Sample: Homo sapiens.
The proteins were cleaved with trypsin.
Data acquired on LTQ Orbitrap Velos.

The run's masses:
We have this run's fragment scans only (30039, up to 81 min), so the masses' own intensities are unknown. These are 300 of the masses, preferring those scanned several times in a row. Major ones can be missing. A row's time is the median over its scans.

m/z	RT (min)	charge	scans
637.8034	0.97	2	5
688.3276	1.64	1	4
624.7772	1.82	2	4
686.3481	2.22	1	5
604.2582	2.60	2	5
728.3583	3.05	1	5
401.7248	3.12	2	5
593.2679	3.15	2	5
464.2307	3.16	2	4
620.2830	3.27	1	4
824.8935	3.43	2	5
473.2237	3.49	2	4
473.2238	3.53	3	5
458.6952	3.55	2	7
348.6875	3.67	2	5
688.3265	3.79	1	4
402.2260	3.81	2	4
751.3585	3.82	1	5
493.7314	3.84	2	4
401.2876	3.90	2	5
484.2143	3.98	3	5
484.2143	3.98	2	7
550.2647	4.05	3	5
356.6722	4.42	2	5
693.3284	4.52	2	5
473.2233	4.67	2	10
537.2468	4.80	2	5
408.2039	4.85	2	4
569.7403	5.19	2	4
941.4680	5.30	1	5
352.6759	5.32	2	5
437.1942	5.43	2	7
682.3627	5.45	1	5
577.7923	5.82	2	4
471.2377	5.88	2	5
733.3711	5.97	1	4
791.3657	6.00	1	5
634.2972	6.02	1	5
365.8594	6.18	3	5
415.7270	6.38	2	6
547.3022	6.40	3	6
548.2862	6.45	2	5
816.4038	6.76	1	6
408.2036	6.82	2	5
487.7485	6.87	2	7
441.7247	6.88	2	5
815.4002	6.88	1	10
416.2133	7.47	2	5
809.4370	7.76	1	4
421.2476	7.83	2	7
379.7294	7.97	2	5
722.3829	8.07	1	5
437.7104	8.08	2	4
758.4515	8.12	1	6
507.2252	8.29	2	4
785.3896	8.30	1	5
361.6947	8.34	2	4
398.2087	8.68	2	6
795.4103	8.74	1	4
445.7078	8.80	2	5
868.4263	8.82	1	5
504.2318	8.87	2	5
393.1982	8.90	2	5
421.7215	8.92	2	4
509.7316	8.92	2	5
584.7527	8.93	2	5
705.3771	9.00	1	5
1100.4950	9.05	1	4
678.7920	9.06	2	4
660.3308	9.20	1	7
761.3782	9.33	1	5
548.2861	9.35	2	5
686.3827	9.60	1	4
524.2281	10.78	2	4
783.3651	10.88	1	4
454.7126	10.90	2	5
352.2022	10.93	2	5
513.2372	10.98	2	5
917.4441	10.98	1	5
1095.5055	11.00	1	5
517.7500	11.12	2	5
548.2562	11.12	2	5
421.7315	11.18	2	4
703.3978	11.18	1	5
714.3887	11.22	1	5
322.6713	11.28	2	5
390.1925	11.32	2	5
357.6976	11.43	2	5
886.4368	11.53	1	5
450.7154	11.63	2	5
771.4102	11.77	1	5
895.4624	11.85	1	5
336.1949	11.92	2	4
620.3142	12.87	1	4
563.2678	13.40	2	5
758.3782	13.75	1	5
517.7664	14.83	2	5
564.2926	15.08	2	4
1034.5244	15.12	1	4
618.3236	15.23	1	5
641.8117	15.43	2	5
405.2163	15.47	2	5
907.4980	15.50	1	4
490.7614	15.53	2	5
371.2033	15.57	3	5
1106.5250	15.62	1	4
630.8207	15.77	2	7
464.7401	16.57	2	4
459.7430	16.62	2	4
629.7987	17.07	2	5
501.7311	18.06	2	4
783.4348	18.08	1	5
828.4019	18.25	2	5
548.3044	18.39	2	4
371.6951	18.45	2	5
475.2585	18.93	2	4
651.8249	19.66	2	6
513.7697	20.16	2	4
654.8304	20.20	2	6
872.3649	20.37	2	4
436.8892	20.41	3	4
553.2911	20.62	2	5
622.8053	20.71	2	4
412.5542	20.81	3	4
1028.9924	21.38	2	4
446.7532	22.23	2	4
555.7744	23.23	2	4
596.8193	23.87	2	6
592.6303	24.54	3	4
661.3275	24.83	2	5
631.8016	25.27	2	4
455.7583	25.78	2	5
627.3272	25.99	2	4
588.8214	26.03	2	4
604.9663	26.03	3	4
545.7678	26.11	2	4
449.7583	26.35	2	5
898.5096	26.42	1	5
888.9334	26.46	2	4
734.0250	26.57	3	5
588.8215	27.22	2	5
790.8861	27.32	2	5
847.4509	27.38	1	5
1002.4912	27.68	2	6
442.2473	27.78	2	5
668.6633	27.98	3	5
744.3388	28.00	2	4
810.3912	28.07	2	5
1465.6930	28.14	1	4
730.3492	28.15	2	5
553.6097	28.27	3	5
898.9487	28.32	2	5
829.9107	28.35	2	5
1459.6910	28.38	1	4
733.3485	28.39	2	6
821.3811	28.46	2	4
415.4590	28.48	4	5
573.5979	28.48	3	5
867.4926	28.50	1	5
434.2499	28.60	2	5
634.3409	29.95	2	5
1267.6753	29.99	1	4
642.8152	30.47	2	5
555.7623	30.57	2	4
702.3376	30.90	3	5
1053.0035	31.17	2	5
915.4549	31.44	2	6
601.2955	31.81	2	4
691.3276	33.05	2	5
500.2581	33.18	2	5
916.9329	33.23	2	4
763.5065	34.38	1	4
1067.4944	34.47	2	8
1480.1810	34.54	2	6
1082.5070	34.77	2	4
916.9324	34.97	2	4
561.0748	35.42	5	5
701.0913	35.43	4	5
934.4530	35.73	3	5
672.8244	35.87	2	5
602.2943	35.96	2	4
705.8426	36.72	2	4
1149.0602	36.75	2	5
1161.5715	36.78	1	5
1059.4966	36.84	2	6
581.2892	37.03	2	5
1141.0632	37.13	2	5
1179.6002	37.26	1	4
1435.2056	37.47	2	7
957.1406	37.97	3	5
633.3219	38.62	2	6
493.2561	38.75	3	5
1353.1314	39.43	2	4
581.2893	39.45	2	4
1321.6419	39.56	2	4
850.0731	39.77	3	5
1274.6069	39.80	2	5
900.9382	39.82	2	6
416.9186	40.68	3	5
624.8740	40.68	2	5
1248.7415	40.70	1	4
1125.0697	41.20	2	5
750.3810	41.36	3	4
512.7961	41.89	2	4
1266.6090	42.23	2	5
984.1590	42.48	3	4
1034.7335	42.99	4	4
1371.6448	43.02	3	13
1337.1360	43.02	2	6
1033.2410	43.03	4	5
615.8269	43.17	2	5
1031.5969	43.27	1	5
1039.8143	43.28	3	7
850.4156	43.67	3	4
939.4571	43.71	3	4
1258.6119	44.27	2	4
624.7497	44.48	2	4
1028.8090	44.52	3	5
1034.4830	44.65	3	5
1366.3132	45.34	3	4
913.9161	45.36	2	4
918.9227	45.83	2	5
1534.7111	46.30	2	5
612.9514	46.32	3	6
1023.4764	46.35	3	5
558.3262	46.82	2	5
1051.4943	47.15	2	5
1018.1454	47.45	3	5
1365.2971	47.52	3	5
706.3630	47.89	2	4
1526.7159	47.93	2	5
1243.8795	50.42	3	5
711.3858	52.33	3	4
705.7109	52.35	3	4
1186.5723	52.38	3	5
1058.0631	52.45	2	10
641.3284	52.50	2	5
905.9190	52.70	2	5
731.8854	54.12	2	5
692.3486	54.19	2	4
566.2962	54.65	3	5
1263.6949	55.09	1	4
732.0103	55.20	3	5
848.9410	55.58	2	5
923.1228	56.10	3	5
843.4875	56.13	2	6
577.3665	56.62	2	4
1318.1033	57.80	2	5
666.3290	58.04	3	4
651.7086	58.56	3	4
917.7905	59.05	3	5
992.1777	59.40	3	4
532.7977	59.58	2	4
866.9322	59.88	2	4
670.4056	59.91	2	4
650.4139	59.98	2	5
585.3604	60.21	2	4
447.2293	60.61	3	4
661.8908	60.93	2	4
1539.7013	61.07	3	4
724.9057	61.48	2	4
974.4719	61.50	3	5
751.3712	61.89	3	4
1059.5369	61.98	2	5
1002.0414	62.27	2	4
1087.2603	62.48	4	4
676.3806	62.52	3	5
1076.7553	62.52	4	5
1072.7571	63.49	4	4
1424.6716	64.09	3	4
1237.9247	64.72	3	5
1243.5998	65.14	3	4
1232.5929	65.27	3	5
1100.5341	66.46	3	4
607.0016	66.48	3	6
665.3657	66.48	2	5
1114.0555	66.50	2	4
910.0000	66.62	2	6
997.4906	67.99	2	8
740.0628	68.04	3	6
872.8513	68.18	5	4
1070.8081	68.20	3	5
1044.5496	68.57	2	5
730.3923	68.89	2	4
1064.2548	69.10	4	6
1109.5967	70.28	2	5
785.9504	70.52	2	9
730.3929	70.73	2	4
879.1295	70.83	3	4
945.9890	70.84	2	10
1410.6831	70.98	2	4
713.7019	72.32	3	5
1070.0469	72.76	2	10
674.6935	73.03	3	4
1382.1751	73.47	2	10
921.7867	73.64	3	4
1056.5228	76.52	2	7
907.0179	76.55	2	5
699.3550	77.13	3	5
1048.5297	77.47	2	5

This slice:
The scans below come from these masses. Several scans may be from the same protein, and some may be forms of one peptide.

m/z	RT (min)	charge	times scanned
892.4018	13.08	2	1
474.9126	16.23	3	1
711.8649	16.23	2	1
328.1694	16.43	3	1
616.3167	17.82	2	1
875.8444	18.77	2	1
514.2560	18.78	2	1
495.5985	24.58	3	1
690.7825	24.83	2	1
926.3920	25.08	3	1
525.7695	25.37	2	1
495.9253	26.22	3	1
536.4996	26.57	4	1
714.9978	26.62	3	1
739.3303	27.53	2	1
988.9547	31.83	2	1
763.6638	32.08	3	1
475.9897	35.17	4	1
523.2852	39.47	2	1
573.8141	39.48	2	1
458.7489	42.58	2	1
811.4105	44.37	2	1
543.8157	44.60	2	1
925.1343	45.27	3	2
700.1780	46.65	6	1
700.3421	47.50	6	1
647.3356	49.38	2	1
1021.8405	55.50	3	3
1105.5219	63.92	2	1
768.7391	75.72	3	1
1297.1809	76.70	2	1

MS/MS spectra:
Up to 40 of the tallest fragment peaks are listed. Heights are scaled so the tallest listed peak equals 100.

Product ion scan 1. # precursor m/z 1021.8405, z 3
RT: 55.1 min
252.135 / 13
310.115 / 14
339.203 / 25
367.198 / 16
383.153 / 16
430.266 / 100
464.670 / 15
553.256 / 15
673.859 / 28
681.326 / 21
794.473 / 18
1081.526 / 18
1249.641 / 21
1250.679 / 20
Top hit: GIP(ox)GPVGEQGLP(ox)GSP(ox)GPDGPPGPM(ox)GPPGLP(ox)GLK - long shot; or GIP(ox)GP(ox)VGEQGLP(ox)GSPGPDGPP(ox)GPMGPPGLP(ox)GLK - long shot
Same sequence; the site is what is uncertain.
Peak assignments, taking the likeliest candidate: 430.266: y4+; 794.473: y8+; 1249.641: y13+; 673.859: y14++; 252.135: int. GPP; 367.198: int. P(ox)GPV; 383.153: int. P(ox)GPD

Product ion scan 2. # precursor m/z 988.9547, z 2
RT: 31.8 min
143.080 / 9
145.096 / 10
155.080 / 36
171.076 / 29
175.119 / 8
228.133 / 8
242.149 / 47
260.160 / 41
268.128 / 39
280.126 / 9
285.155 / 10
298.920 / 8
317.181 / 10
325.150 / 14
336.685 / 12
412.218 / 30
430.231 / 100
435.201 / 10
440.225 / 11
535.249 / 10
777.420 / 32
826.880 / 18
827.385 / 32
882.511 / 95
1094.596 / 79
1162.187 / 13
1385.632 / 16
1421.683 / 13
Top hit: GPP(ox)GPP(ox)GPP(ox)GVTGMDGQP(ox)GP(ox)K - long shot; or GPP(ox)GPP(ox)GPPGVTGM(ox)DGQP(ox)GP(ox)K - long shot
Same sequence; the site is what is uncertain.
Peak assignments, taking the likeliest candidate: 260.160: y2+; 317.181: y3+; 430.231: y4+; 1385.632: y14+; 826.880: y17++; 155.080: b2+; 268.128: b3+; 325.150: b4+; 535.249: b6+; 242.149: y2-H2O+; 412.218: y4-H2O+; 827.385: y17++ isotope

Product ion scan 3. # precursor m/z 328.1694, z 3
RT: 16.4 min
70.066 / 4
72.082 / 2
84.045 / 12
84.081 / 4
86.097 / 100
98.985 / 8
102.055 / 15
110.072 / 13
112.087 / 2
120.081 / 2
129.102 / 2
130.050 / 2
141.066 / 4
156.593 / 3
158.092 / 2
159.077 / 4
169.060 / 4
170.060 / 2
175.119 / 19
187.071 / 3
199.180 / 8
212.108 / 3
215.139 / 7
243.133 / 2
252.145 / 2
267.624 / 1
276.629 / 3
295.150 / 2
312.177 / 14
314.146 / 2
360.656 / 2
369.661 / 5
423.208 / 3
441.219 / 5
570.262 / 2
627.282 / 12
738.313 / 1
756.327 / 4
Top hit: LLEGEEHR - near certain
Peak assignments: 175.119: y1+; 312.177: y2+; 156.593: y2++; 441.219: y3+; 570.262: y4+; 627.282: y5+; 314.146: y5++; 756.327: y6+; 158.092: y1-NH3+; 295.150: y2-NH3+; 423.208: y3-H2O+; 212.108: y3-H2O++; 276.629: y4-H2O++; 738.313: y6-H2O+; 369.661: y6-H2O++; 199.180: a2+; 159.077: int. EG-CO; 169.060: int. EG-H2O; 187.071: int. EG; 215.139: int. LE-CO; 243.133: int. LE; 84.045: E-H2O immonium; 86.097: L/I immonium; 102.055: E immonium; 110.072: H immonium; 112.087: R-NH3 immonium

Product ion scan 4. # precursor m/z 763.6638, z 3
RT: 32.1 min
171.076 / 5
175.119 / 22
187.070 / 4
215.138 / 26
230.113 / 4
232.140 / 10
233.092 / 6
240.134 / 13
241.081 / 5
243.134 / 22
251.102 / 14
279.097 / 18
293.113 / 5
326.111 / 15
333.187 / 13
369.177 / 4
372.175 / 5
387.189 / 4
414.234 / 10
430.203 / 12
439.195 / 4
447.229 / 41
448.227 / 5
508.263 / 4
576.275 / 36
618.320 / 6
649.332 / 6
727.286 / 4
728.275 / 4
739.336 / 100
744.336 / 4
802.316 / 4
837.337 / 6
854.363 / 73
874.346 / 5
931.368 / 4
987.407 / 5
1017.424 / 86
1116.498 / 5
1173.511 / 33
Top hit: LEEKEDNEEGVYDYENTGR - near certain
Peak assignments: 175.119: y1+; 232.140: y2+; 333.187: y3+; 447.229: y4+; 576.275: y5+; 739.336: y6+; 854.363: y7+; 1017.424: y8+; 1116.498: y9+; 243.134: b2+; 372.175: b3+; 744.336: b6+; 430.203: y4-NH3+; 837.337: y7-NH3+; 215.138: a2+; 187.070: int. EG; 251.102: int. YD-CO; 279.097: int. YD; 293.113: int. YE; 369.177: int. EEK-H2O; 387.189: int. EEK

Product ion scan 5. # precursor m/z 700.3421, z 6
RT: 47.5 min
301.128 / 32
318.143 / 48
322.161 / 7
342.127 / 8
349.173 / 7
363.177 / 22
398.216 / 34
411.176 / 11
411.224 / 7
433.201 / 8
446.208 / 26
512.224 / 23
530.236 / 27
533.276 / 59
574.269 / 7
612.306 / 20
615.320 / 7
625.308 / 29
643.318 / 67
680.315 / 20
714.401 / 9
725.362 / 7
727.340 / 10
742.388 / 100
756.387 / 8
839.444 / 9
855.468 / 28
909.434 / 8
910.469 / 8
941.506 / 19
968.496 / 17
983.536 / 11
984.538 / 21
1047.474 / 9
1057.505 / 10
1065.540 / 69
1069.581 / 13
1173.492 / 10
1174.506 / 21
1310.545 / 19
Top hit: HYQTLVIQLPGYPQHQTVTTTEITHHGTC(cam)QDVN(deam)HNK - likely; or HYQTLVIQLPGYPQHQTVTTTEITHHGTC(cam)QDVNHN(deam)K - long shot
Same sequence; the site is what is uncertain.
Peak assignments, taking the likeliest candidate: 398.216: y3+; 612.306: y5+; 727.340: y6+; 1173.492: y10+; 1310.545: y11+; 1047.474: y18++; 301.128: b2+; 530.236: b4+; 643.318: b5+; 322.161: b5++; 742.388: b6+; 855.468: b7+; 983.536: b8+; 411.176: b3-H2O+; 512.224: b4-H2O+; 625.308: b5-H2O+; 725.362: b6-NH3+; 615.320: a5+; 318.143: int. PGY; 363.177: int. PQH; 680.315: int. PGYPQH

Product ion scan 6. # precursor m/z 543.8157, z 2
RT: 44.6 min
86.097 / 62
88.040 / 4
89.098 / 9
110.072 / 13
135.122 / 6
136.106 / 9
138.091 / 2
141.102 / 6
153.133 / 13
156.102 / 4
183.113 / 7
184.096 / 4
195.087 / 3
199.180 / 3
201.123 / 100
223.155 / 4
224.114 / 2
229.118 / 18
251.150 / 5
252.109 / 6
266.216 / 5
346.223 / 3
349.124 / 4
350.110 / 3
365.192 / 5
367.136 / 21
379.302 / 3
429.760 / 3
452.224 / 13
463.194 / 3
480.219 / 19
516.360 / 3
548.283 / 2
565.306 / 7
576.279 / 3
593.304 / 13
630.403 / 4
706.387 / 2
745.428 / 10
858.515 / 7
Top hit: LDIVHENLK(+6) - near certain
Peak assignments: 153.133: y1+; 266.216: y2+; 745.428: y6+; 858.515: y7+; 429.760: y7++; 229.118: b2+; 135.122: y1-H2O+; 136.106: y1-NH3+; 201.123: a2+; 480.219: int. VHEN; 86.097: L/I immonium; 88.040: D immonium; 110.072: H immonium

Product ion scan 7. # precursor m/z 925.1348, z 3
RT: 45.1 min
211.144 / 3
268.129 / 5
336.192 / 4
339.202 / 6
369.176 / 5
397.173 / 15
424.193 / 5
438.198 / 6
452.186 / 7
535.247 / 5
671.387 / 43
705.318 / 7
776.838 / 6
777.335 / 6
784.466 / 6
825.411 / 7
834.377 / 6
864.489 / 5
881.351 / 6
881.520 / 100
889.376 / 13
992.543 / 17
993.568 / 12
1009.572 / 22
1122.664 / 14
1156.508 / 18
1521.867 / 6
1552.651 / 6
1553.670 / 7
Top hit: GEAGHP(ox)GP(ox)PGP(ox)PGPP(ox)GEVIQPLPIQASR - long shot; or GEAGHP(ox)GPP(ox)GP(ox)PGP(ox)PGEVIQPLPIQASR - long shot; or GEAGHP(ox)GP(ox)PGPP(ox)GP(ox)PGEVIQPLPIQASR - long shot
Same sequence; the site is what is uncertain.
Peak assignments, taking the likeliest candidate: 671.387: y6+; 336.192: y6++; 784.466: y7+; 881.520: y8+; 1009.572: y9+; 1122.664: y10+; 452.186: b5+; 889.376: b10+; 1156.508: b13+; 1552.651: b17+; 776.838: b17++; 864.489: y8-NH3+; 992.543: y9-NH3+; 424.193: a5+; 211.144: int. PL; 268.129: int. GP(ox)P; 339.202: int. IQP; 397.173: int. PP(ox)GE; 438.198: int. P(ox)GP(ox)PG; 535.247: int. P(ox)PGP(ox)PG; 777.335: b17++ isotope

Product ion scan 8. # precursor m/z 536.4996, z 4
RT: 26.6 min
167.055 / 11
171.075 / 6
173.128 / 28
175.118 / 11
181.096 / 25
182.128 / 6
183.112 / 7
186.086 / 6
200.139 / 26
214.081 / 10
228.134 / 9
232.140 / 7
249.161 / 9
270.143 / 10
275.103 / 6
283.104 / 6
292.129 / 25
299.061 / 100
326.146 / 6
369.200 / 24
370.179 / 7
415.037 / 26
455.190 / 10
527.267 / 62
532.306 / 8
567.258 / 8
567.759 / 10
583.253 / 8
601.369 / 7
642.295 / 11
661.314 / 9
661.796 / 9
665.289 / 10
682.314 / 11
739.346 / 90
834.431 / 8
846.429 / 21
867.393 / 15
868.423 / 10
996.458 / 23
Top hit: SGSSLYQVSTHEQPDSAHGR - very likely
Peak assignments: 175.118: y1+; 232.140: y2+; 369.200: y3+; 527.267: y5+; 642.295: y6+; 739.346: y7+; 370.179: y7++; 996.458: y9+; 567.258: y10++; 214.081: b3-H2O+; 326.146: int. STH; 455.190: int. STHE; 567.759: y10++ isotope

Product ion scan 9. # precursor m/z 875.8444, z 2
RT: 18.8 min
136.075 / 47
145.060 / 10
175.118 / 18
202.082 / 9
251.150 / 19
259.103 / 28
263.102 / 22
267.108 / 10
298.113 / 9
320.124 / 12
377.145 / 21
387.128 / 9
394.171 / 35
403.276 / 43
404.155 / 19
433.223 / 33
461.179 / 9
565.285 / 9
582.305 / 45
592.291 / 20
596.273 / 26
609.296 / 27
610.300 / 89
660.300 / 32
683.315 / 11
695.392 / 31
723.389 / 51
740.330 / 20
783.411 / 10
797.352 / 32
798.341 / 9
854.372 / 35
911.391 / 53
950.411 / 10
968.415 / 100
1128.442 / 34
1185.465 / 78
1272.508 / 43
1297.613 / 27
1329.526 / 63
Top hit: SGGGYGSGC(cam)GGGGGSYGGSGR - near certain
Peak assignments: 175.118: y1+; 596.273: y6+; 683.315: y7+; 740.330: y8+; 797.352: y9+; 854.372: y10+; 911.391: y11+; 968.415: y12+; 1128.442: y13+; 1185.465: y14+; 1272.508: y15+; 1329.526: y16+; 145.060: b2+; 202.082: b3+; 259.103: b4+; 950.411: y12-H2O+; 404.155: b5-H2O+; 461.179: b6-H2O+; 136.075: Y immonium

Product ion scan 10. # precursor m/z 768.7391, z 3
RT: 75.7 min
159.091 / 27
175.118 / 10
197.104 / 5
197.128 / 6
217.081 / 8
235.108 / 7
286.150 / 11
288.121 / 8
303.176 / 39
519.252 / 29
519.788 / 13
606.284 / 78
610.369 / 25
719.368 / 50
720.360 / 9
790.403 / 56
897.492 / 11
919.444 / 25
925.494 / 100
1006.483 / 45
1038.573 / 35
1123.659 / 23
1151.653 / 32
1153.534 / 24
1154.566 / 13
Top hit: GRPVSLWELLFSEAISSEQR - near certain
Peak assignments: 175.118: y1+; 303.176: y2+; 519.252: y4+; 606.284: y5+; 719.368: y6+; 790.403: y7+; 919.444: y8+; 1006.483: y9+; 1153.534: y10+; 610.369: b6+; 925.494: b8+; 1038.573: b9+; 519.788: b9++; 1151.653: b10+; 286.150: y2-NH3+; 197.104: b2-NH3+; 897.492: a8+; 1123.659: a10+; 197.128: int. PV; 217.081: int. SE; 235.108: int. FS; 288.121: int. SEA; 159.091: W immonium

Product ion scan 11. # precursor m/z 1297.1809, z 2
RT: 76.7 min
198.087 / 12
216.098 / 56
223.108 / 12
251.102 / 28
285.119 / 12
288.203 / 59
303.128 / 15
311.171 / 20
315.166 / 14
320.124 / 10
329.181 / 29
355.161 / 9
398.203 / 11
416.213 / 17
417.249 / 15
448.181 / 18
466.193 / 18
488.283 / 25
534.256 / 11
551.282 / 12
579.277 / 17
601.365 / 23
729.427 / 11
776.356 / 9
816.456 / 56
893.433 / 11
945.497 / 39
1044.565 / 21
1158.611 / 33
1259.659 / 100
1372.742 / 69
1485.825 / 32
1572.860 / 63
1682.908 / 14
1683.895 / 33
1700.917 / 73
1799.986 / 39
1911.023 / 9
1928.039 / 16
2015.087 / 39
Top hit: YSSQLSQVQSLITNVESQLAEIR - near certain
Peak assignments: 288.203: y2+; 417.249: y3+; 488.283: y4+; 601.365: y5+; 729.427: y6+; 816.456: y7+; 945.497: y8+; 1044.565: y9+; 1158.611: y10+; 1259.659: y11+; 1372.742: y12+; 1485.825: y13+; 1572.860: y14+; 1700.917: y15+; 1799.986: y16+; 1928.039: y17+; 2015.087: y18+; 251.102: b2+; 466.193: b4+; 579.277: b5+; 893.433: b8+; 1682.908: y15-H2O+; 1683.895: y15-NH3+; 1911.023: y17-NH3+; 320.124: b3-H2O+; 448.181: b4-H2O+; 776.356: b7-H2O+; 223.108: a2+; 551.282: a5+; 198.087: int. SQ-H2O; 216.098: int. SQ; 285.119: int. SSQ-H2O; 303.128: int. SSQ; 311.171: int. SQL-H2O; 315.166: int. SQV; 329.181: int. SQL; 416.213: int. SSQL

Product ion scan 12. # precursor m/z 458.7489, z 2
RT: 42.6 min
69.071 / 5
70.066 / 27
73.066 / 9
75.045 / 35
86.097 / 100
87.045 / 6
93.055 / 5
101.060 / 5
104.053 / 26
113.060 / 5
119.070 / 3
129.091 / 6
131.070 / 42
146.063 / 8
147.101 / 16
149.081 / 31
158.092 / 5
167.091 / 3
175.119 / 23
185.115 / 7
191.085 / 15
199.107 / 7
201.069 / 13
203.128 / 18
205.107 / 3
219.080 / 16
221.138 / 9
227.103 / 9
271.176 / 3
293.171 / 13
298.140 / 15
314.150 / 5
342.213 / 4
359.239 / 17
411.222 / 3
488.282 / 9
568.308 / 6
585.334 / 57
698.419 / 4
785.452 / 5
Top hit: MSIPEALR - near certain
Peak assignments: 175.119: y1+; 359.239: y3+; 488.282: y4+; 585.334: y5+; 293.171: y5++; 698.419: y6+; 785.452: y7+; 219.080: b2+; 158.092: y1-NH3+; 271.176: y2-NH3+; 342.213: y3-NH3+; 568.308: y5-NH3+; 201.069: b2-H2O+; 314.150: b3-H2O+; 191.085: a2+; 199.107: int. PE-CO; 227.103: int. PE; 298.140: int. PEA; 411.222: int. IPEA; 70.066: P immonium; 86.097: L/I immonium; 104.053: M immonium

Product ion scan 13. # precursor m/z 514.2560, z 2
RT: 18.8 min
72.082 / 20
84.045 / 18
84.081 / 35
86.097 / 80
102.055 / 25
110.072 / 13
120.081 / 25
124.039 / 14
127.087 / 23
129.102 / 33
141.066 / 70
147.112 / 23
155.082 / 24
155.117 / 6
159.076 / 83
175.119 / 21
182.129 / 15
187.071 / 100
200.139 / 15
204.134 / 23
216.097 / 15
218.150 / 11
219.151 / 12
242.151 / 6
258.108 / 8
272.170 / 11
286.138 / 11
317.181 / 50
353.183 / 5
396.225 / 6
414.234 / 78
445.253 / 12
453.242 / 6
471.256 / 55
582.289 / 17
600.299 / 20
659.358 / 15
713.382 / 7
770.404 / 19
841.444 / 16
Top hit: GEAGLEGPP(ox)GK - likely
Peak assignments: 147.112: y1+; 204.134: y2+; 317.181: y3+; 414.234: y4+; 471.256: y5+; 600.299: y6+; 713.382: y7+; 770.404: y8+; 841.444: y9+; 187.071: b2+; 258.108: b3+; 129.102: y1-H2O+; 396.225: y4-H2O+; 582.289: y6-H2O+; 159.076: a2+; 127.087: int. GP-CO; 155.082: int. GP; 242.151: int. AGL; 84.045: E-H2O immonium; 84.081: K-NH3 immonium; 86.097: L/I immonium; 102.055: E immonium

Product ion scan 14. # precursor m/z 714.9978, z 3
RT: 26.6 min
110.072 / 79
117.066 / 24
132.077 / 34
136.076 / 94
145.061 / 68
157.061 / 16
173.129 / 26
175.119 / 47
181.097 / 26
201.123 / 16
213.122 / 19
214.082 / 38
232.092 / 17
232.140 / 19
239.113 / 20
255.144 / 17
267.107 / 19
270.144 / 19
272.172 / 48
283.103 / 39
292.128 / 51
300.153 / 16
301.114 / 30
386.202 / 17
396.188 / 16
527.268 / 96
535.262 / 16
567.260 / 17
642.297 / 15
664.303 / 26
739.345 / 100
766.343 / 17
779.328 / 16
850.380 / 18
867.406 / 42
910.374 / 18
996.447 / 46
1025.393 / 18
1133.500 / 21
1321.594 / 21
The same neutral mass as scan 8, in a different charge state and at about the same time. Shared peaks include that scan's y1+, y2+, y5+, y6+, y7+, y9+ and y10++.
Top hit: SGSSLYQVSTHEQPDSAHGR - near certain
Peak assignments: 175.119: y1+; 232.140: y2+; 527.268: y5+; 642.297: y6+; 739.345: y7+; 867.406: y8+; 996.447: y9+; 1133.500: y10+; 567.260: y10++; 1321.594: y12+; 145.061: b2+; 232.092: b3+; 850.380: y8-NH3+; 766.343: y14-NH3++; 214.082: b3-H2O+; 301.114: b4-H2O+; 117.066: a2+; 173.129: int. SL-CO; 201.123: int. SL; 239.113: int. TH; 267.107: int. HE; 292.128: int. YQ; 110.072: H immonium; 136.076: Y immonium

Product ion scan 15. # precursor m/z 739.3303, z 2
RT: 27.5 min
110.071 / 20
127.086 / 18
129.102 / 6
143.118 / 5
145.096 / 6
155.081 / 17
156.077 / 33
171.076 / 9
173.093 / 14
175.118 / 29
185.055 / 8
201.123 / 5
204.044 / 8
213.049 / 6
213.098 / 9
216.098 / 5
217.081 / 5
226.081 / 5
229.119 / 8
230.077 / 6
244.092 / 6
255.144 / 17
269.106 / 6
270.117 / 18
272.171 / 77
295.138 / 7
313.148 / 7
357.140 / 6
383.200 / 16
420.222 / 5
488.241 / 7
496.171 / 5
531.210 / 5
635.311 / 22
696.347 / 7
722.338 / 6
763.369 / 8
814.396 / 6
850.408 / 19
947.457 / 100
Top hit: ATDNEPSQFSEPR - near certain
Peak assignments: 175.118: y1+; 272.171: y2+; 488.241: y4+; 635.311: y5+; 763.369: y6+; 850.408: y7+; 947.457: y8+; 173.093: b2+; 531.210: b5+; 255.144: y2-NH3+; 383.200: y3-H2O+; 155.081: b2-H2O+; 145.096: a2+; 216.098: int. SQ; 217.081: int. TD; 226.081: int. NE-H2O; 230.077: int. DN; 244.092: int. NE; 295.138: int. PSQ-H2O; 313.148: int. PSQ

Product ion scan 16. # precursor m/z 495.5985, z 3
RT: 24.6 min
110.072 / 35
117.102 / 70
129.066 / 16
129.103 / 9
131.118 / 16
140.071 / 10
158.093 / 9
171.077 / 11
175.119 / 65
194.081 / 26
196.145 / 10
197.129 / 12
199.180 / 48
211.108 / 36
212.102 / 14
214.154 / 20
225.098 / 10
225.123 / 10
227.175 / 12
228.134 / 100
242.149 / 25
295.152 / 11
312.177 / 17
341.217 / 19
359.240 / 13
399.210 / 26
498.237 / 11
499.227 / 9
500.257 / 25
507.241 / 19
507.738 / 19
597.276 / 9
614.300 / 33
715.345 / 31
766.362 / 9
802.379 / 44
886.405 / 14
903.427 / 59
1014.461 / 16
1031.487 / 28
Top hit: VQIIQTSTNTSHR - near certain
Peak assignments: 175.119: y1+; 312.177: y2+; 399.210: y3+; 500.257: y4+; 614.300: y5+; 715.345: y6+; 802.379: y7+; 903.427: y8+; 1031.487: y9+; 228.134: b2+; 341.217: b3+; 158.093: y1-NH3+; 295.152: y2-NH3+; 597.276: y5-NH3+; 886.405: y8-NH3+; 1014.461: y9-NH3+; 507.241: y9-H2O++; 507.738: y9-NH3++; 211.108: b2-NH3+; 199.180: int. II-CO; 214.154: int. QI-CO; 225.098: int. SH; 227.175: int. II; 242.149: int. QI; 110.072: H immonium

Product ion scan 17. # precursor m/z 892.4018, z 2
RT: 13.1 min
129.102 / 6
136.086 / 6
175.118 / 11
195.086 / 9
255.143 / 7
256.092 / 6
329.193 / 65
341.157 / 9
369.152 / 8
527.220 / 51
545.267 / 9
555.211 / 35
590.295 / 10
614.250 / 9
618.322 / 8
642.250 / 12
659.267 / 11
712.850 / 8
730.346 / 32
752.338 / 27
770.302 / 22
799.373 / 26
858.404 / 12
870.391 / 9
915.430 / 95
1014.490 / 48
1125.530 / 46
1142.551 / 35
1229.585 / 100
Top hit: ADSSGHSQVGQGQSEGPR - near certain
Peak assignments: 175.118: y1+; 329.193: y3+; 545.267: y5+; 730.346: y7+; 858.404: y8+; 915.430: y9+; 1014.490: y10+; 1142.551: y11+; 1229.585: y12+; 799.373: y16++; 555.211: b6+; 642.250: b7+; 770.302: b8+; 255.143: y2-NH3+; 1125.530: y11-NH3+; 256.092: b3-H2O+; 527.220: a6+; 614.250: a7+; 195.086: int. GH; 369.152: int. SSGH

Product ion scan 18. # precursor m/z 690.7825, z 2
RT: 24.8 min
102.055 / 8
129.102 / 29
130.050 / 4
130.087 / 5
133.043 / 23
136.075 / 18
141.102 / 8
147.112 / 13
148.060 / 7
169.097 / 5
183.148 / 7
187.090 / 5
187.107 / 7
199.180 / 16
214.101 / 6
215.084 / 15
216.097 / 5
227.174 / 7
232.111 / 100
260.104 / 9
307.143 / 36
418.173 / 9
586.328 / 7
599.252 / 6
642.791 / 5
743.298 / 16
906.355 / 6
Top hit: C(cam)VNTYGSYEC(cam)K - very likely
Peak assignments: 147.112: y1+; 307.143: y2+; 599.252: y4+; 743.298: y6+; 906.355: y7+; 260.104: b2+; 129.102: y1-H2O+; 130.087: y1-NH3+; 418.173: y3-H2O+; 133.043: a1+; 232.111: a2+; 216.097: int. NT; 102.055: E immonium; 136.075: Y immonium

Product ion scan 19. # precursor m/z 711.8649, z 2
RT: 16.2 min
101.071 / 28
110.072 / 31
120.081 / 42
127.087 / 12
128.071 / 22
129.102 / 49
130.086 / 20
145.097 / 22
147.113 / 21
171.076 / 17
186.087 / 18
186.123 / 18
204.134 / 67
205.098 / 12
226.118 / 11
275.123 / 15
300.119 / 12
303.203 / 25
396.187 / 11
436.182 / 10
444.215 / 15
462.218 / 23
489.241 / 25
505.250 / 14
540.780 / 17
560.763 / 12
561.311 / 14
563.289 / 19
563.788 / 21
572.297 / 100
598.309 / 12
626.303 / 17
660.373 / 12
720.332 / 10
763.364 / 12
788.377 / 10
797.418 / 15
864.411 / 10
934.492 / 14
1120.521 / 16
Top hit: FGQGVHHTAGQVGK - very likely; or FGQGVHHAASQVGK - long shot
Another sequence also explains some of the peaks.
Peak assignments, taking the likeliest candidate: 147.113: y1+; 204.134: y2+; 303.203: y3+; 660.373: y7+; 797.418: y8+; 934.492: y9+; 205.098: b2+; 489.241: b5+; 626.303: b6+; 763.364: b7+; 864.411: b8+; 1120.521: b11+; 560.763: b11++; 129.102: y1-H2O+; 130.086: y1-NH3+; 186.123: y2-H2O+; 598.309: a6+; 186.087: int. GQ; 275.123: int. HH; 101.071: Q immonium; 110.072: H immonium; 120.081: F immonium

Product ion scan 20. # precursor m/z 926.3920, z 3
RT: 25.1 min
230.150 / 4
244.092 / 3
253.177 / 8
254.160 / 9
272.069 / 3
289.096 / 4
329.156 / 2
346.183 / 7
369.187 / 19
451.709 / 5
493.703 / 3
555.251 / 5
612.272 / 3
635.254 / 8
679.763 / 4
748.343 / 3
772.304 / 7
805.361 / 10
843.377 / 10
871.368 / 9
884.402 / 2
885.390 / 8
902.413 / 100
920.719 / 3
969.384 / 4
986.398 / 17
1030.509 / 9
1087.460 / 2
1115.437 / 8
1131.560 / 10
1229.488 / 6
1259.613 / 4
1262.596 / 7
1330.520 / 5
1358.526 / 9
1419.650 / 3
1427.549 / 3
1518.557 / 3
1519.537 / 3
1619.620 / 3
Top hit: RPDGEGC(cam)VDENEC(cam)QTKPGIC(cam)ENGR - near certain
Peak assignments: 346.183: y3+; 635.254: y5+; 748.343: y6+; 805.361: y7+; 902.413: y8+; 451.709: y8++; 1030.509: y9+; 1131.560: y10+; 1259.613: y11+; 1419.650: y12+; 254.160: b2+; 369.187: b3+; 555.251: b5+; 612.272: b6+; 772.304: b7+; 871.368: b8+; 986.398: b9+; 493.703: b9++; 1115.437: b10+; 1229.488: b11+; 1358.526: b12+; 679.763: b12++; 1518.557: b13+; 329.156: y3-NH3+; 884.402: y8-H2O+; 885.390: y8-NH3+; 843.377: a8+; 920.719: parent-NH3+++; 230.150: int. TK; 244.092: int. EN; 289.096: int. C(cam)Q

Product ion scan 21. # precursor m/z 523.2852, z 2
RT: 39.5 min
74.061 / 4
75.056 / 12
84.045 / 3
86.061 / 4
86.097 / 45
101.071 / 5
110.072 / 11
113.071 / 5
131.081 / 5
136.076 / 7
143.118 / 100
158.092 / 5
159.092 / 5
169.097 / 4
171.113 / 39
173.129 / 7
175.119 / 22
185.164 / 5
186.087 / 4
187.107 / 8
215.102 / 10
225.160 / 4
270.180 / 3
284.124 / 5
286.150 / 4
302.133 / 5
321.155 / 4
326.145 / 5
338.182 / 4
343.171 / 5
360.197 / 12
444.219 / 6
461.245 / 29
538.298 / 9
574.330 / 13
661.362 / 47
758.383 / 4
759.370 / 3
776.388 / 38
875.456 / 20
Top hit: GIVDSITGQR - near certain
Peak assignments: 175.119: y1+; 360.197: y3+; 461.245: y4+; 574.330: y5+; 661.362: y6+; 776.388: y7+; 875.456: y8+; 171.113: b2+; 270.180: b3+; 158.092: y1-NH3+; 286.150: y2-NH3+; 343.171: y3-NH3+; 444.219: y4-NH3+; 758.383: y7-H2O+; 143.118: a2+; 186.087: int. GQ; 187.107: int. VD-CO; 215.102: int. VD; 284.124: int. VDS-H2O; 302.133: int. VDS; 74.061: T immonium; 84.045: Q-NH3 immonium; 86.097: L/I immonium; 101.071: Q immonium

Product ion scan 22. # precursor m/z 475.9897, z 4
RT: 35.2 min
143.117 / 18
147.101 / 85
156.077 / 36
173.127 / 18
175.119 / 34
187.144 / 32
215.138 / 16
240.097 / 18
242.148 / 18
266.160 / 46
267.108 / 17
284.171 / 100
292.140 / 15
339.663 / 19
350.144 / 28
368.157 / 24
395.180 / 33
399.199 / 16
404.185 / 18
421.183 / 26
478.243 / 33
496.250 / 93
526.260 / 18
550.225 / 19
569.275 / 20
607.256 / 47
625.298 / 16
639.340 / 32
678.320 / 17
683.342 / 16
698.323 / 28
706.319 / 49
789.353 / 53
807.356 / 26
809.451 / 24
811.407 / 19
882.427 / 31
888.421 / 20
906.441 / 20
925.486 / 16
Top hit: VPGHEEGVTISGLEPDHK - very likely
Peak assignments: 284.171: y2+; 399.199: y3+; 496.250: y4+; 625.298: y5+; 882.427: y8+; 706.319: b7+; 906.441: b9+; 266.160: y2-H2O+; 478.243: y4-H2O+; 888.421: b9-H2O+; 678.320: a7+; 292.140: int. PGH; 350.144: int. PDH; 421.183: int. PGHE; 550.225: int. PGHEE

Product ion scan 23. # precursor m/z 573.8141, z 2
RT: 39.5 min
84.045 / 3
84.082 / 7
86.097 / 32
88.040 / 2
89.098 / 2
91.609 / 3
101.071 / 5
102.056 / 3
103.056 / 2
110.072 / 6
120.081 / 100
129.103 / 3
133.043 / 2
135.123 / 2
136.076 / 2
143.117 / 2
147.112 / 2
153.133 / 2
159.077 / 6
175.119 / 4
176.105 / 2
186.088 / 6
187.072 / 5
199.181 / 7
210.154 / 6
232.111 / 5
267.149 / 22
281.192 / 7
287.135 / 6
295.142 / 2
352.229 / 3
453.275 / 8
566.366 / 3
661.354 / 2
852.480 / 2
Top hit: FFTGQITAAGK(+6) - near certain
Peak assignments: 153.133: y1+; 210.154: y2+; 281.192: y3+; 352.229: y4+; 453.275: y5+; 566.366: y6+; 852.480: y9+; 295.142: b2+; 135.123: y1-H2O+; 267.149: a2+; 159.077: int. TG; 186.088: int. GQ; 287.135: int. TGQ; 84.045: Q-NH3 immonium; 86.097: L/I immonium; 101.071: Q immonium; 120.081: F immonium

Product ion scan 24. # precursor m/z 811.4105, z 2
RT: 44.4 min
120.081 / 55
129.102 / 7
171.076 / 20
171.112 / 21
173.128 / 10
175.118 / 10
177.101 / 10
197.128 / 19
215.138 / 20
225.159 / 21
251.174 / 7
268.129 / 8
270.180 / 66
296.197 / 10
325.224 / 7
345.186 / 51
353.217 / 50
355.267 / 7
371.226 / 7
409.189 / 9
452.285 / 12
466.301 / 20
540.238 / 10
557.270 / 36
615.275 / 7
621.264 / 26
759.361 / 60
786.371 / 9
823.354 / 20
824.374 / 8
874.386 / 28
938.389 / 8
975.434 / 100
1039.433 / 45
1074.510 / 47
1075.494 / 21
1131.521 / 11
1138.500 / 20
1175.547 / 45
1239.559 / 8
Top hit: LGVLTVTDTTPDSM(ox)R - near certain
Peak assignments: 175.118: y1+; 409.189: y3+; 621.264: y5+; 823.354: y7+; 938.389: y8+; 1039.433: y9+; 1138.500: y10+; 1239.559: y11+; 171.112: b2+; 270.180: b3+; 345.186: y3-CH4SO+; 557.270: y5-CH4SO+; 759.361: y7-CH4SO+; 874.386: y8-CH4SO+; 975.434: y9-CH4SO+; 1074.510: y10-CH4SO+; 1175.547: y11-CH4SO+; 466.301: b5-H2O+; 371.226: int. GVLT

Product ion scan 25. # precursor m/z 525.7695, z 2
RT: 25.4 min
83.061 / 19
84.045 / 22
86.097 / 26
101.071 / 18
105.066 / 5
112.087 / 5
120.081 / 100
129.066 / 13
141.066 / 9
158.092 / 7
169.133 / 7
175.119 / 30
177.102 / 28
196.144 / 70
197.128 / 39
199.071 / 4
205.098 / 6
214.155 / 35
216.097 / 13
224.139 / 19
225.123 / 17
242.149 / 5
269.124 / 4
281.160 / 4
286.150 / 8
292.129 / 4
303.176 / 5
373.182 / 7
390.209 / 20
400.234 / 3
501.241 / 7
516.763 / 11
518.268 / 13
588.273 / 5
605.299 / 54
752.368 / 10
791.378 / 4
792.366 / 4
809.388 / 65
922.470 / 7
Top hit: QLGFSQSQR - near certain
Peak assignments: 175.119: y1+; 303.176: y2+; 390.209: y3+; 518.268: y4+; 605.299: y5+; 752.368: y6+; 809.388: y7+; 922.470: y8+; 242.149: b2+; 158.092: y1-NH3+; 286.150: y2-NH3+; 373.182: y3-NH3+; 501.241: y4-NH3+; 588.273: y5-NH3+; 791.378: y7-H2O+; 792.366: y7-NH3+; 224.139: b2-H2O+; 225.123: b2-NH3+; 281.160: b3-H2O+; 101.071: a1+; 214.155: a2+; 516.763: parent-H2O++; 177.102: int. GF-CO; 205.098: int. GF; 216.097: int. SQ; 292.129: int. GFS; 84.045: Q-NH3 immonium; 86.097: L/I immonium; 112.087: R-NH3 immonium; 120.081: F immonium

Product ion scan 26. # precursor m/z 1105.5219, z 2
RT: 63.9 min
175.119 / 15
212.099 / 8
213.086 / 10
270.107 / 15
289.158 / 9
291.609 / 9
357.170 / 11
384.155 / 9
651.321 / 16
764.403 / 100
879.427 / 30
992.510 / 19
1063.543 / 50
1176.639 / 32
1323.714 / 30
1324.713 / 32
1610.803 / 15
Top hit: TPDGTENGDFLALDLGGTNFR - very likely
Peak assignments: 175.119: y1+; 651.321: y6+; 764.403: y7+; 879.427: y8+; 992.510: y9+; 1063.543: y10+; 1176.639: y11+; 1323.714: y12+; 213.086: int. PD; 270.107: int. PDG; 1324.713: y12+ isotope

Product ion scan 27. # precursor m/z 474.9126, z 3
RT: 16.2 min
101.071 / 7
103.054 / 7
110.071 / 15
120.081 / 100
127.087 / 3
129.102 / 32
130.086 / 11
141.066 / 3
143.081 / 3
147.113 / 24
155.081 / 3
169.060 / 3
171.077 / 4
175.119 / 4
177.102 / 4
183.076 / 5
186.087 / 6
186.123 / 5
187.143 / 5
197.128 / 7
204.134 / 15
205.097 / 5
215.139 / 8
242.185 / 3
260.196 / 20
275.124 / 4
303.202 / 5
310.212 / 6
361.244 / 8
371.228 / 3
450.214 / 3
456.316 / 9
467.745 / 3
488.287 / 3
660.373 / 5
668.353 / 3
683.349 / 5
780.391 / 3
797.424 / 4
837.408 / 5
Same neutral mass as scan 19, in a different charge state and at about the same time. Shared peaks include that scan's b2+, y1+, y2+, y3+, y7+ and y8+.
Top hit: FGQGVHHTAGQVGK - very likely; or FGQGVHHAASQVGK - long shot
Another sequence also explains some of the peaks.
Peak assignments, taking the likeliest candidate: 147.113: y1+; 204.134: y2+; 303.202: y3+; 488.287: y5+; 660.373: y7+; 797.424: y8+; 467.745: y9++; 205.097: b2+; 129.102: y1-H2O+; 130.086: y1-NH3+; 186.123: y2-H2O+; 780.391: y8-NH3+; 177.102: a2+; 186.087: int. GQ; 275.124: int. HH; 101.071: Q immonium; 110.071: H immonium; 120.081: F immonium

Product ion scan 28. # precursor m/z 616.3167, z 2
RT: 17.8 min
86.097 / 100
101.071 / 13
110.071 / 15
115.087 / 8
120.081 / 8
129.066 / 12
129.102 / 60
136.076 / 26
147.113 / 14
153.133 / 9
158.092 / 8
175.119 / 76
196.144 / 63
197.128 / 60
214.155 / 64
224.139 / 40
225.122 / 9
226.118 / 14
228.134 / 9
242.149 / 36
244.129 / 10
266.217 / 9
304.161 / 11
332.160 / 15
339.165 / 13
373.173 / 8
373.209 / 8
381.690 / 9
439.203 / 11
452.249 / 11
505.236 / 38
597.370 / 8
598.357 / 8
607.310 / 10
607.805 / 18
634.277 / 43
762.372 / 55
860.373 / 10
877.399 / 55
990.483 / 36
Top hit: QLIDKETNDR - near certain
Peak assignments: 175.119: y1+; 505.236: y4+; 634.277: y5+; 762.372: y6+; 381.690: y6++; 877.399: y7+; 439.203: y7++; 990.483: y8+; 242.149: b2+; 598.357: b5+; 158.092: y1-NH3+; 373.173: y6-NH3++; 860.373: y7-NH3+; 224.139: b2-H2O+; 225.122: b2-NH3+; 452.249: b4-H2O+; 101.071: a1+; 214.155: a2+; 607.310: parent-H2O++; 607.805: parent-NH3++; 244.129: int. DK; 86.097: L/I immonium

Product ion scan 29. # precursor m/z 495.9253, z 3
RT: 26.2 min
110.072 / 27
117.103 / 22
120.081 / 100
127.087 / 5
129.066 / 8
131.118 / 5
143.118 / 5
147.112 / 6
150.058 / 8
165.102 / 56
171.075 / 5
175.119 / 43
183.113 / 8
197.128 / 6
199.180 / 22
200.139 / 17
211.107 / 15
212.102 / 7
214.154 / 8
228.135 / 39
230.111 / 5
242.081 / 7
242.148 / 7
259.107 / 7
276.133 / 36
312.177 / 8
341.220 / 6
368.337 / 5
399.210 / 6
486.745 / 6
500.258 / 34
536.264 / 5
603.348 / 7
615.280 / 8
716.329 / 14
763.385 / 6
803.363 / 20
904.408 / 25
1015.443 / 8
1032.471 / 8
Against scan 16, the neutral mass is about 0.98 Da heavier. Recurring here: scan 16's b2+, b3+, y1+, y2+, y3+ and y4+. Shifted by that mass: scan 16's y5+ to 615.280, y6+ to 716.329, y7+ to 803.363, y8+ to 904.408, y9+ to 1032.471.
Top hit: VQIIQTSTN(deam)TSHR - near certain
Peak assignments: 175.119: y1+; 312.177: y2+; 399.210: y3+; 500.258: y4+; 615.280: y5+; 716.329: y6+; 803.363: y7+; 904.408: y8+; 1032.471: y9+; 228.135: b2+; 341.220: b3+; 1015.443: y9-NH3+; 211.107: b2-NH3+; 200.139: a2+; 214.154: int. QI-CO; 242.148: int. QI; 110.072: H immonium

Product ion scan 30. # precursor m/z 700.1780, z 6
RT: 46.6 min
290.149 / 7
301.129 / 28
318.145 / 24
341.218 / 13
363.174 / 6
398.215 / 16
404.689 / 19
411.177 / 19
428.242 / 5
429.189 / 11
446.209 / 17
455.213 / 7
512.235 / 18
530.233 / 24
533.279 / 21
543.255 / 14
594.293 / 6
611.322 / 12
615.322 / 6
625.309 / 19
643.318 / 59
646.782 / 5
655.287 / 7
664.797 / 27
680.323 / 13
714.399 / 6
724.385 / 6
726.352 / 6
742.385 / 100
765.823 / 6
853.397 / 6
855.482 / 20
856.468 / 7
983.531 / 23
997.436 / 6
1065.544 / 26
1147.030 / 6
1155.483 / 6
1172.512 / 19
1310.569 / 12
Top hit: HYQTLVIQLPGYPQHQTVTTTEITHHGTC(cam)QDVNHNK - very likely
Peak assignments: 398.215: y3+; 611.322: y5+; 726.352: y6+; 1172.512: y10+; 655.287: y11++; 1147.030: y20++; 853.397: y22+++; 301.129: b2+; 429.189: b3+; 530.233: b4+; 643.318: b5+; 742.385: b6+; 855.482: b7+; 428.242: b7++; 983.531: b8+; 594.293: y5-NH3+; 1155.483: y10-NH3+; 646.782: y11-NH3++; 765.823: y13-NH3++; 411.177: b3-H2O+; 625.309: b5-H2O+; 724.385: b6-H2O+; 615.322: a5+; 318.145: int. PGY; 341.218: int. VIQ; 543.255: int. PGYPQ

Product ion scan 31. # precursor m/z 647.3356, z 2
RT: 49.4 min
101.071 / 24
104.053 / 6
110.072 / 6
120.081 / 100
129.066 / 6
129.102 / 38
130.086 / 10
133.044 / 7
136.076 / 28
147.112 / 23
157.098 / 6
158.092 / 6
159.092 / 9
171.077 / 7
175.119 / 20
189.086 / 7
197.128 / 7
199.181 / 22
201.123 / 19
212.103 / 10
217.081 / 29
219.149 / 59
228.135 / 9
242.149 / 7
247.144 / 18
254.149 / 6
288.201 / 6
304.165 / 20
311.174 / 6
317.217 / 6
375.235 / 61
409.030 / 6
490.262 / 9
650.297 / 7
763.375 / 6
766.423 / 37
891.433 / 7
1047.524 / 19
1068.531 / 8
Top hit: FVGVQLC(cam)N(deam)SLR - near certain
Peak assignments: 175.119: y1+; 288.201: y2+; 375.235: y3+; 490.262: y4+; 650.297: y5+; 763.375: y6+; 891.433: y7+; 1047.524: y9+; 247.144: b2+; 304.165: b3+; 158.092: y1-NH3+; 219.149: a2+; 129.102: int. VG-CO; 157.098: int. VG; 201.123: int. SL; 228.135: int. VQ; 242.149: int. QL; 101.071: Q immonium; 120.081: F immonium; 133.044: C(cam) immonium

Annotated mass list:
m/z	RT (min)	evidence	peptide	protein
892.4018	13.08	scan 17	ADSSGHSQVGQGQSEGPR	FLG
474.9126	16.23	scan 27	FGQGVHHTAGQVGK	SBSN
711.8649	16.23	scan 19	FGQGVHHTAGQVGK	SBSN
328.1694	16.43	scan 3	LLEGEEHR	KRT85 (or a close relative)
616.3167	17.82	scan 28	QLIDKETNDR	DSP
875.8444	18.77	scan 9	SGGGYGSGC(cam)GGGGGSYGGSGR	KRT77 (or a close relative)
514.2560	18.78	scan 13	GEAGLEGPP(ox)GK (uncertain)	COL5A1, if the peptide is right
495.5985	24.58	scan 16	VQIIQTSTNTSHR	KRT77 (or a close relative)
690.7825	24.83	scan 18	C(cam)VNTYGSYEC(cam)K	FBN1
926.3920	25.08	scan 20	RPDGEGC(cam)VDENEC(cam)QTKPGIC(cam)ENGR	FBN1
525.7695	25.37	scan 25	QLGFSQSQR	FLG
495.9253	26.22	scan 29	VQIIQTSTN(deam)TSHR	KRT77 (or a close relative)
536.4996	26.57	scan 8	SGSSLYQVSTHEQPDSAHGR	FLG
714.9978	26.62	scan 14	SGSSLYQVSTHEQPDSAHGR	FLG
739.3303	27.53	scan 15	ATDNEPSQFSEPR	EMILIN2
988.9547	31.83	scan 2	GPP(ox)GPP(ox)GPP(ox)GVTGMDGQP(ox)GP(ox)K (only a guess)	COL5A1, if the peptide is right
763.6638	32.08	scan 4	LEEKEDNEEGVYDYENTGR	FLG
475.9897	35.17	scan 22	VPGHEEGVTISGLEPDHK	TNXB
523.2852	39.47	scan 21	GIVDSITGQR	DSP
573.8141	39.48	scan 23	FFTGQITAAGK(+6)	NNT
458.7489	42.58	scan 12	MSIPEALR	EPPK1
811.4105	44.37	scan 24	LGVLTVTDTTPDSM(ox)R	TNXB (or a close relative)
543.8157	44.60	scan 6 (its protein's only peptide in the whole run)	LDIVHENLK(+6)	CDK17 (rests on one peptide)
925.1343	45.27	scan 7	GEAGHP(ox)GP(ox)PGP(ox)PGPP(ox)GEVIQPLPIQASR (only a guess)	COL5A1, if the peptide is right
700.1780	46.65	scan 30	HYQTLVIQLPGYPQHQTVTTTEITHHGTC(cam)QDVNHNK	DSP
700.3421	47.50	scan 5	HYQTLVIQLPGYPQHQTVTTTEITHHGTC(cam)QDVN(deam)HNK (site uncertain)	DSP
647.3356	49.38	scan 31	FVGVQLC(cam)N(deam)SLR	ABI3BP
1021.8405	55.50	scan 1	GIP(ox)GPVGEQGLP(ox)GSP(ox)GPDGPPGPM(ox)GPPGLP(ox)GLK (only a guess)	COL5A1, if the peptide is right
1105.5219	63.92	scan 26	TPDGTENGDFLALDLGGTNFR	HK1
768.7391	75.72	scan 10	GRPVSLWELLFSEAISSEQR	EPPK1
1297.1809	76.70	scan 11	YSSQLSQVQSLITNVESQLAEIR	KRT31 (or a close relative)

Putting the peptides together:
- Scans 4, 8, 14, 17 and 25: 4 peptides of Filaggrin (FLG, P20930). These scans cover residues 204-222, 465-484, 2541-2558 and 4048-4056 of its 4061 residues.
- Scans 5, 21, 28 and 30: 3 peptides of Desmoplakin (DSP, P15924). These scans cover residues 618-653, 1488-1497 and 2640-2649 of its 2871 residues.
- Scans 9, 16 and 29: 2 peptides of Keratin, type II cytoskeletal 1b (KRT77, Q7Z794). These scans cover residues 534-554 and 562-574 of its 578 residues.
- Scans 10 and 12: 2 peptides of Epiplakin (EPPK1, P58107). These scans cover residues 505-524 and 1585-1592 of its 5088 residues.
- Scans 18 and 20: 2 peptides of Fibrillin-1 (FBN1, P35555). These scans cover residues 2221-2231 and 2283-2306 of its 2871 residues.
- Scans 22 and 24: 2 peptides of Tenascin-X (TNXB, P22105). These scans cover residues 2033-2050 and 3559-3573 of its 4244 residues. 1 of the peptides could also come from a close relative.